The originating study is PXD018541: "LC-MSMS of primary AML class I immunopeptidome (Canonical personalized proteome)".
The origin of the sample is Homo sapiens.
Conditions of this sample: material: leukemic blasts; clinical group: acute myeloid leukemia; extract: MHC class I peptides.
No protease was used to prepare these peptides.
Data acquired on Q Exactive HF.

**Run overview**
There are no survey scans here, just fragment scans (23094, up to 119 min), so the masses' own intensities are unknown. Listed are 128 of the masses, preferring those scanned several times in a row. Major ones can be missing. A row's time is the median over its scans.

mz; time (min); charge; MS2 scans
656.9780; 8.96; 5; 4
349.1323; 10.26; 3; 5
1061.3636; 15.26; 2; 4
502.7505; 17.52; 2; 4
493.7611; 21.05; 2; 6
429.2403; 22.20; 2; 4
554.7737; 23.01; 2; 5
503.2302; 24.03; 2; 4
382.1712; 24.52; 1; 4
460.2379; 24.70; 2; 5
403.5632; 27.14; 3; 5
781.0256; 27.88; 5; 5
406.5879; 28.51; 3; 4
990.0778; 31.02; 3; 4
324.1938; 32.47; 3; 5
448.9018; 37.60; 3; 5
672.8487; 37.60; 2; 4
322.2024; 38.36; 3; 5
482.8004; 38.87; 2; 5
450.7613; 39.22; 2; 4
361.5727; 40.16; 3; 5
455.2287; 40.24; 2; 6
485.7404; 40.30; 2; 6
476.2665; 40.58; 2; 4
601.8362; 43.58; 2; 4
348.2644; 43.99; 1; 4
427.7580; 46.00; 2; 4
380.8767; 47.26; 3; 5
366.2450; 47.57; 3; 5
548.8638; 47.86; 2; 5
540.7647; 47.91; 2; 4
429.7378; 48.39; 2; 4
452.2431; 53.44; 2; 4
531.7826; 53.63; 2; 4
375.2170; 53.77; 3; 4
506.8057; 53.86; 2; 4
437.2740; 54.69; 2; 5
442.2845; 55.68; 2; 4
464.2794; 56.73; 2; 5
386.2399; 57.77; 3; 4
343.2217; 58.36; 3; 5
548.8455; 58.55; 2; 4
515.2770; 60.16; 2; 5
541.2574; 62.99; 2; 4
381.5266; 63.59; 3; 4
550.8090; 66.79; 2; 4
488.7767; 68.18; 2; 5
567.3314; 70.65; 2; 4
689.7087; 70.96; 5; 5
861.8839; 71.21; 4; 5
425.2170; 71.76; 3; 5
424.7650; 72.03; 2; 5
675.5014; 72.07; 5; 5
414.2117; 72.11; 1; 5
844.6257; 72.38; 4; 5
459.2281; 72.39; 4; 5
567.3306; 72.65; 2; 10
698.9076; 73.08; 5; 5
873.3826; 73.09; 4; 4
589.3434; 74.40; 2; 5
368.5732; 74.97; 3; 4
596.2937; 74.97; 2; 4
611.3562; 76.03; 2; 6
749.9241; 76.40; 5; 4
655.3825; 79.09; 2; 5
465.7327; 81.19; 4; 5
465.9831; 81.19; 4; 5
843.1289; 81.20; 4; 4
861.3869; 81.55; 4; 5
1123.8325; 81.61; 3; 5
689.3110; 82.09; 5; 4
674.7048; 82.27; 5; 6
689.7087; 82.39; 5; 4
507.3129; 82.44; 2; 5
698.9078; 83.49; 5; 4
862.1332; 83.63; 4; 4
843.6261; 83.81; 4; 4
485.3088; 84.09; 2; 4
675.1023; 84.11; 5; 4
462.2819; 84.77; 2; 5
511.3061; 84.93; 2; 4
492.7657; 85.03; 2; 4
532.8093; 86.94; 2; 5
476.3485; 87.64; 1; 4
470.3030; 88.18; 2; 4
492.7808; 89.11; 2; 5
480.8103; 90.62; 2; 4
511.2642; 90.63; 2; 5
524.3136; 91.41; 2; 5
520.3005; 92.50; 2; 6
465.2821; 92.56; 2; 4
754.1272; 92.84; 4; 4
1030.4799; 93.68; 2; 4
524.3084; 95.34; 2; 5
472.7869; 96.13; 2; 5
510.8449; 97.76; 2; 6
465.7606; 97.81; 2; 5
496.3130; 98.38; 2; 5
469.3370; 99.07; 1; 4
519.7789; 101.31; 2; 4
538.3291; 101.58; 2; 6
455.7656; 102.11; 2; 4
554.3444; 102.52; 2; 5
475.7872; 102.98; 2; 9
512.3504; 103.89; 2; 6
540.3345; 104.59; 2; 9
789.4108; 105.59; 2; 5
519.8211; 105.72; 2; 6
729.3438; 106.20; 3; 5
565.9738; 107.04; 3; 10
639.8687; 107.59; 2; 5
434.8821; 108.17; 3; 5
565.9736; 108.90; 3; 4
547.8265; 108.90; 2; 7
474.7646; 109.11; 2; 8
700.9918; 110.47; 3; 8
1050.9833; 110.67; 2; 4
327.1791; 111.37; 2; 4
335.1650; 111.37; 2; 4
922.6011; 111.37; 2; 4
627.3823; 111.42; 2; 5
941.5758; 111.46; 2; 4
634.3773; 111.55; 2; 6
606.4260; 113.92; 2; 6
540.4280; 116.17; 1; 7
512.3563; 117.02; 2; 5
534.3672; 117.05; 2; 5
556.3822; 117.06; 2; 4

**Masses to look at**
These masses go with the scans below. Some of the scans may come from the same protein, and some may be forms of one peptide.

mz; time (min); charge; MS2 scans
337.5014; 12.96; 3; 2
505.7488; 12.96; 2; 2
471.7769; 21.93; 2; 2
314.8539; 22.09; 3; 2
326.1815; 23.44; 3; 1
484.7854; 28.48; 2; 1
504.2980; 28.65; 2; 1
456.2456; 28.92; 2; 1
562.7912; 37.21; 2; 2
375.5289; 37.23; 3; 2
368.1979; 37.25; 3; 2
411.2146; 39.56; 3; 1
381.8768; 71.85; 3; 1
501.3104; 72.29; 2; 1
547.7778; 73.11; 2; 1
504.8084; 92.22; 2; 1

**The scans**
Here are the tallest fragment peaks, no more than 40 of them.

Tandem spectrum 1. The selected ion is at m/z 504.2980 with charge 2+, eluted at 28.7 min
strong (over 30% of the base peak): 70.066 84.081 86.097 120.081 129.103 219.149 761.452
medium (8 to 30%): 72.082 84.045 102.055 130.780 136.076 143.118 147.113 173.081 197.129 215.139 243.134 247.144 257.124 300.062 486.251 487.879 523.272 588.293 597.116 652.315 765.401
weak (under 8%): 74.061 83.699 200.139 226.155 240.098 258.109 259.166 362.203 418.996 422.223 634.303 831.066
Peak annotations: 147.113 -> y1, 362.203 -> y3, 761.452 -> y7, 247.144 -> b2, 129.103 -> y1-H2O, 219.149 -> a2, 72.082 -> imm. V, 74.061 -> imm. T, 84.081 -> imm. K-NH3, 86.097 -> imm. L/I, 120.081 -> imm. F
Best candidate: FVSAKITNK (prob. 0.90)

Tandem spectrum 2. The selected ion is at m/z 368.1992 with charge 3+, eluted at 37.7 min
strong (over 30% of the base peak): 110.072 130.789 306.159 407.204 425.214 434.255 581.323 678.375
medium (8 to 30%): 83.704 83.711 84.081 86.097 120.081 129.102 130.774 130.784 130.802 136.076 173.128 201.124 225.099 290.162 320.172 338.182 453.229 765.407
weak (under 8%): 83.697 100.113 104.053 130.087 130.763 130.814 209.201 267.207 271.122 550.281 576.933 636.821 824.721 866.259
Peak annotations: 434.255 -> y3, 581.323 -> y4, 678.375 -> y5, 765.407 -> y6, 225.099 -> b2, 338.182 -> b3, 425.214 -> b4, 129.102 -> y1-H2O, 130.087 -> y1-NH3, 320.172 -> b3-H2O, 407.204 -> b4-H2O, 173.128 -> internal SI-CO, 201.124 -> internal SI, 84.081 -> imm. K-NH3, 86.097 -> imm. L/I, 104.053 -> imm. M, 110.072 -> imm. H, 120.081 -> imm. F
Best candidate: HSISPFMRK (prob. 0.99)

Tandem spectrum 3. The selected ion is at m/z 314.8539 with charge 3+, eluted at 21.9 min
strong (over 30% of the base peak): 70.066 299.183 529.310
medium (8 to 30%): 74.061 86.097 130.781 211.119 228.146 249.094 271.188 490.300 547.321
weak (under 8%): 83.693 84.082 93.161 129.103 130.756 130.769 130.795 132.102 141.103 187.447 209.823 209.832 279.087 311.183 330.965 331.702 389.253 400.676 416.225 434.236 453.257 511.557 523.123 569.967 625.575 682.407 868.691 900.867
Peak annotations: 132.102 -> y1, 389.253 -> y3, 490.300 -> y4, 547.321 -> y5, 228.146 -> b2, 299.183 -> b3, 453.257 -> b5, 529.310 -> y5-H2O, 211.119 -> b2-NH3, 271.188 -> a3, 416.225 -> internal GTRT, 70.066 -> imm. P, 74.061 -> imm. T, 86.097 -> imm. L/I
Best candidate: ARAPGTRTL (prob. 0.99)

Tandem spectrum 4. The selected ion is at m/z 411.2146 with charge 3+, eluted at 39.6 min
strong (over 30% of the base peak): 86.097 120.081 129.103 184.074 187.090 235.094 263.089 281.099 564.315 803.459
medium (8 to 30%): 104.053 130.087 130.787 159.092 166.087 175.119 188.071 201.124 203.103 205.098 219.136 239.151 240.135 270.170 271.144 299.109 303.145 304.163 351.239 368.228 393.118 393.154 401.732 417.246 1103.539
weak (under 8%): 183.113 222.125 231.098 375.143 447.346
Peak annotations: 166.087 -> y1, 303.145 -> y2, 1103.539 -> y9, 86.097 -> imm. L/I, 120.081 -> imm. F
Best candidate: KTEEEALKHF (prob. 0.90)

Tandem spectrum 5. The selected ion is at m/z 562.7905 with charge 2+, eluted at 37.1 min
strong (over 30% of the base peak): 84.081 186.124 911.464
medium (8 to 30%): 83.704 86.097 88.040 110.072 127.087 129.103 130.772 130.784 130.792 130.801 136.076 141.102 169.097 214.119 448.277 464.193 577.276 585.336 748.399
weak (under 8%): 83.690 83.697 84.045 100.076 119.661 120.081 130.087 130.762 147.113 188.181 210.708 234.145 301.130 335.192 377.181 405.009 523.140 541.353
Peak annotations: 147.113 -> y1, 234.145 -> y2, 335.192 -> y3, 448.277 -> y4, 585.336 -> y5, 748.399 -> y6, 911.464 -> y7, 214.119 -> b2, 377.181 -> b3, 129.103 -> y1-H2O, 130.087 -> y1-NH3, 186.124 -> a2, 301.130 -> internal YH, 464.193 -> internal YYH, 577.276 -> internal YYHI, 84.081 -> imm. K-NH3, 86.097 -> imm. L/I, 110.072 -> imm. H, 136.076 -> imm. Y
Best candidate: NVYYHITSK (prob. 0.99)

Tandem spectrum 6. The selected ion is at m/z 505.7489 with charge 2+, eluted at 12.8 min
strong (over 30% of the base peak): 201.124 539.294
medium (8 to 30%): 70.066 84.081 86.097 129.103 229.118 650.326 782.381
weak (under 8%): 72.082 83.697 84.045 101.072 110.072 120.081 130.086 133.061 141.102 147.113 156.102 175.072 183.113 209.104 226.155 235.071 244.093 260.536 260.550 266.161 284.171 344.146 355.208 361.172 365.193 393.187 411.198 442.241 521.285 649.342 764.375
Peak annotations: 147.113 -> y1, 284.171 -> y2, 355.208 -> y3, 442.241 -> y4, 539.294 -> y5, 782.381 -> y7, 229.118 -> b2, 344.146 -> b3, 129.103 -> y1-H2O, 130.086 -> y1-NH3, 266.161 -> y2-H2O, 521.285 -> y5-H2O, 649.342 -> y6-H2O, 650.326 -> y6-NH3, 764.375 -> y7-H2O, 201.124 -> a2, 209.104 -> internal AH, 244.093 -> internal DQ, 393.187 -> internal PSAH, 70.066 -> imm. P, 84.045 -> imm. Q-NH3, 84.081 -> imm. K-NH3, 86.097 -> imm. L/I, 101.072 -> imm. Q, 110.072 -> imm. H
Best candidate: DIDQPSAHK (prob. 0.99)

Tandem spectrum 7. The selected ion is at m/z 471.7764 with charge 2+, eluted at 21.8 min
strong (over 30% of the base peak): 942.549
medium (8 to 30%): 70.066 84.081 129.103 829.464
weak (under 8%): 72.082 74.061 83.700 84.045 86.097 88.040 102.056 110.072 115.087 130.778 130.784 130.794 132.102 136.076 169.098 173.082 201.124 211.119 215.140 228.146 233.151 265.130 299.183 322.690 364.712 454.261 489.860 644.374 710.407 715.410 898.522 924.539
The same neutral mass as scan 3, in a different charge state and at about the same time. Shared peaks include scan 3's b2, b3 and y1.
Peak annotations: 132.102 -> y1, 233.151 -> y2, 644.374 -> y6, 322.690 -> y6++, 715.410 -> y7, 228.146 -> b2, 299.183 -> b3, 710.407 -> b7, 215.140 -> y2-H2O, 211.119 -> b2-NH3, 942.549 -> precursor, 70.066 -> imm. P, 74.061 -> imm. T, 86.097 -> imm. L/I
Best candidate: ARAPGTRTL (prob. 0.99)

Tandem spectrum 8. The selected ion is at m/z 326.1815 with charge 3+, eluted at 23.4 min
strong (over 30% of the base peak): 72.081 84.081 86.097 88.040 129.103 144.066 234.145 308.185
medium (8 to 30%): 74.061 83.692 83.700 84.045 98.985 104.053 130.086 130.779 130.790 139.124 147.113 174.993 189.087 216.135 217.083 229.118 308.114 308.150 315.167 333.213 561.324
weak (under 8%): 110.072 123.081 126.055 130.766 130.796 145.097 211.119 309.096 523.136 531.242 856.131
Peak annotations: 147.113 -> y1, 74.061 -> y1++, 234.145 -> y2, 333.213 -> y3, 561.324 -> y5, 217.083 -> b2, 531.242 -> b5, 129.103 -> y1-H2O, 130.086 -> y1-NH3, 216.135 -> y2-H2O, 88.040 -> a1, 189.087 -> a2, 229.118 -> internal DL, 315.167 -> internal AKD, 72.081 -> imm. V, 84.081 -> imm. K-NH3, 86.097 -> imm. L/I
Best candidate: DTAKDLVSK (prob. 0.99)

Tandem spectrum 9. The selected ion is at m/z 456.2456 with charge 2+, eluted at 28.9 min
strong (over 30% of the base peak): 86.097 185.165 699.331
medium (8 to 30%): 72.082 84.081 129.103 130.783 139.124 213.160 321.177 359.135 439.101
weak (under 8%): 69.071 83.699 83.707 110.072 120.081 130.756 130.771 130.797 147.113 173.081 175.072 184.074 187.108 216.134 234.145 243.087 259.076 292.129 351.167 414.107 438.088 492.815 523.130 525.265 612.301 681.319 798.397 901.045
Peak annotations: 147.113 -> y1, 234.145 -> y2, 321.177 -> y3, 525.265 -> y5, 612.301 -> y6, 699.331 -> y7, 798.397 -> y8, 213.160 -> b2, 129.103 -> y1-H2O, 216.134 -> y2-H2O, 681.319 -> y7-H2O, 185.165 -> a2, 175.072 -> internal SS, 187.108 -> internal VS, 292.129 -> internal SGF, 72.082 -> imm. V, 84.081 -> imm. K-NH3, 86.097 -> imm. L/I, 120.081 -> imm. F
Best candidate: IVSSGFSSK (prob. 0.99)

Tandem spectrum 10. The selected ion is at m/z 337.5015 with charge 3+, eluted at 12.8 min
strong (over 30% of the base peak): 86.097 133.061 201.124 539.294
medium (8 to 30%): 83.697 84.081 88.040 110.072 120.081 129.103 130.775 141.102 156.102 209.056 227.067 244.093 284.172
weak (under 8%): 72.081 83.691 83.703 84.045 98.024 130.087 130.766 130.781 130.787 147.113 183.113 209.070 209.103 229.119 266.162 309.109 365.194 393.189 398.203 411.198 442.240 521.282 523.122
The same neutral mass as scan 6, at another charge and at about the same time. Shared peaks include that scan's b2, y1, y2, y4 and y5.
Peak annotations: 147.113 -> y1, 284.172 -> y2, 442.240 -> y4, 539.294 -> y5, 229.119 -> b2, 129.103 -> y1-H2O, 130.087 -> y1-NH3, 266.162 -> y2-H2O, 521.282 -> y5-H2O, 88.040 -> a1, 201.124 -> a2, 209.103 -> internal AH, 244.093 -> internal DQ, 393.189 -> internal PSAH, 84.045 -> imm. Q-NH3, 84.081 -> imm. K-NH3, 86.097 -> imm. L/I, 110.072 -> imm. H
Best candidate: DIDQPSAHK (prob. 0.99)

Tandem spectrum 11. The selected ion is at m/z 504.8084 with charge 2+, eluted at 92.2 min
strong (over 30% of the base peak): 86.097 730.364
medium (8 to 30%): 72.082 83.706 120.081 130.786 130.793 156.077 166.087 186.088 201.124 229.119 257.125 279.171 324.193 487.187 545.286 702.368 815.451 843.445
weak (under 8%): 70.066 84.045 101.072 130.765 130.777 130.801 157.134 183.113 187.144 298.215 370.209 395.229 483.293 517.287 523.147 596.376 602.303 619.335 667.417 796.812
Peak annotations: 156.077 -> y1, 257.125 -> y2, 370.209 -> y3, 483.293 -> y4, 596.376 -> y5, 667.417 -> y6, 229.119 -> b2, 324.193 -> b3-H2O, 395.229 -> b4-H2O, 201.124 -> a2, 298.215 -> internal LAL, 72.082 -> imm. V, 84.045 -> imm. E-H2O, 86.097 -> imm. L/I
Best candidate: EVLALILTH (prob. 0.99)

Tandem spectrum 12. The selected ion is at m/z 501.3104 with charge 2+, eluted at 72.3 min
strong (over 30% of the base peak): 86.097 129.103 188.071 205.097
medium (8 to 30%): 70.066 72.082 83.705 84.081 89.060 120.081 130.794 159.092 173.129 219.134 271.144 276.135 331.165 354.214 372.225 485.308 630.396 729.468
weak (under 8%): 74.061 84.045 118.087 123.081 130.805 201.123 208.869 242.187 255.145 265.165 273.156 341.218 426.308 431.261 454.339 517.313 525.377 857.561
Peak annotations: 205.097 -> y1, 276.135 -> y2, 517.313 -> y4, 630.396 -> y5, 729.468 -> y6, 857.561 -> y7, 273.156 -> b3, 372.225 -> b4, 485.308 -> b5, 255.145 -> b3-H2O, 354.214 -> b4-H2O, 242.187 -> internal IK, 426.308 -> internal IKIA, 454.339 -> internal VIKI, 72.082 -> imm. V, 84.081 -> imm. K-NH3, 86.097 -> imm. L/I, 159.092 -> imm. W
Best candidate: GSKVIKIAW (prob. 0.99)

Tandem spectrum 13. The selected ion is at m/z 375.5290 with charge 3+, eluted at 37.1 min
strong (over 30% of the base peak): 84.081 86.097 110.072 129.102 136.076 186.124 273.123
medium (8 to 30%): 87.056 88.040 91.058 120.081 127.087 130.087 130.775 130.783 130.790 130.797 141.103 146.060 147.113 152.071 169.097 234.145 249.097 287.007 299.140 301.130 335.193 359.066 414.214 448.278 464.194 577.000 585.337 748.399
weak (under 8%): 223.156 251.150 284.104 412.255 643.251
Same neutral mass as scan 5, at another charge and at about the same time. Shared peaks include that scan's y1, y2, y3, y4, y5 and y6.
Peak annotations: 147.113 -> y1, 234.145 -> y2, 335.193 -> y3, 448.278 -> y4, 585.337 -> y5, 748.399 -> y6, 129.102 -> y1-H2O, 130.087 -> y1-NH3, 87.056 -> a1, 186.124 -> a2, 223.156 -> internal HI-CO, 251.150 -> internal HI, 301.130 -> internal YH, 414.214 -> internal YHI, 464.194 -> internal YYH, 84.081 -> imm. K-NH3, 86.097 -> imm. L/I, 110.072 -> imm. H, 136.076 -> imm. Y
Best candidate: NVYYHITSK (prob. 0.99)

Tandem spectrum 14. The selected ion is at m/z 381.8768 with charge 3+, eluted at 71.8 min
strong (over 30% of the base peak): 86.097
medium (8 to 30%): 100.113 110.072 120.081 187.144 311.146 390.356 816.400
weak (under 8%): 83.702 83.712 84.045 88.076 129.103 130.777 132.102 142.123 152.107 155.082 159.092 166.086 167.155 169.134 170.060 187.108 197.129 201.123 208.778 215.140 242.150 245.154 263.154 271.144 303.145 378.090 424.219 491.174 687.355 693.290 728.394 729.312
Peak annotations: 166.086 -> y1, 303.145 -> y2, 687.355 -> y5, 816.400 -> y6, 215.140 -> b2, 197.129 -> b2-H2O, 187.144 -> a2, 84.045 -> imm. E-H2O, 86.097 -> imm. L/I, 110.072 -> imm. H, 120.081 -> imm. F
Best candidate: LTLEERVHF (prob. 0.99)

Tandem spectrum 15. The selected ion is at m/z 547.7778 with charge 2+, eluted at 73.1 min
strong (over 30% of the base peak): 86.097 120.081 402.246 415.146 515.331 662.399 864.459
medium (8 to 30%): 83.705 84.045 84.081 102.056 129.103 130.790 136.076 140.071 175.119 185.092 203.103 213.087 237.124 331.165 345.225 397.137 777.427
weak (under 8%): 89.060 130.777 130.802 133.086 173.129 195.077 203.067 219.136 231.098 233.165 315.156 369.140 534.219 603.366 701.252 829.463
Peak annotations: 175.119 -> y1, 345.225 -> y3, 402.246 -> y4, 515.331 -> y5, 662.399 -> y6, 777.427 -> y7, 864.459 -> y8, 231.098 -> b2, 213.087 -> b2-H2O, 415.146 -> b4-H2O, 102.056 -> a1, 203.103 -> a2, 203.067 -> internal SD, 84.045 -> imm. E-H2O, 86.097 -> imm. L/I, 120.081 -> imm. F
Best candidate: ETSDFLGGLR (prob. 0.99)

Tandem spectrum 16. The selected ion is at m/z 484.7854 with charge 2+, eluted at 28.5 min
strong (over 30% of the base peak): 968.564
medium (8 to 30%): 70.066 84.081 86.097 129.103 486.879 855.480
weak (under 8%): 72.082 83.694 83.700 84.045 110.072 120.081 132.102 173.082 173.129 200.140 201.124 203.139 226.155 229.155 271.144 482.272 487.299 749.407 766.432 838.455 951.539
Peak annotations: 132.102 -> y1, 203.139 -> y2, 487.299 -> y4, 855.480 -> y7, 482.272 -> b4, 766.432 -> b6, 838.455 -> y7-NH3, 749.407 -> b6-NH3, 968.564 -> precursor, 70.066 -> imm. P, 84.045 -> imm. Q-NH3, 86.097 -> imm. L/I
Best candidate: LPRDRQAL (prob. 0.99)

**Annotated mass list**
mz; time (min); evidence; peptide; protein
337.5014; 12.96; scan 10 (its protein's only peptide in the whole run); DIDQPSAHK; CPSF2 (rests on one peptide)
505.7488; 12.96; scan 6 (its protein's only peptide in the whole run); DIDQPSAHK; CPSF2 (rests on one peptide)
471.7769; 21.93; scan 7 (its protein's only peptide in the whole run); ARAPGTRTL; MTX1 (rests on one peptide)
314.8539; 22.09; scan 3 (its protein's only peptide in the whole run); ARAPGTRTL; MTX1 (rests on one peptide)
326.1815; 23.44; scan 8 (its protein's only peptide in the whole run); DTAKDLVSK; RPS6KA3 (rests on one peptide)
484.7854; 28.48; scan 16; LPRDRQAL; CCND3
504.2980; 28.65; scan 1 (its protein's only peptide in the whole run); FVSAKITNK; CEPT1 (rests on one peptide)
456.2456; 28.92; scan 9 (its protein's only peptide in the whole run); IVSSGFSSK; THAP12 (rests on one peptide)
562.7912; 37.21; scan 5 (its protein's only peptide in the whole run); NVYYHITSK; CHAMP1 (rests on one peptide)
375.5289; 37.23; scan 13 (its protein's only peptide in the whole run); NVYYHITSK; CHAMP1 (rests on one peptide)
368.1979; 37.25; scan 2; HSISPFMRK; SULT1A1 (or a close relative)
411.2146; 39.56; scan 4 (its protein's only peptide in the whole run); KTEEEALKHF; PIK3CD (rests on one peptide)
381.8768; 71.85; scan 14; LTLEERVHF; SEPTIN9
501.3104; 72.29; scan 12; GSKVIKIAW; SCAF8
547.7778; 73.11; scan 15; ETSDFLGGLR; MDN1
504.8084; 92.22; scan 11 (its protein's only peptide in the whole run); EVLALILTH; SHPRH (rests on one peptide)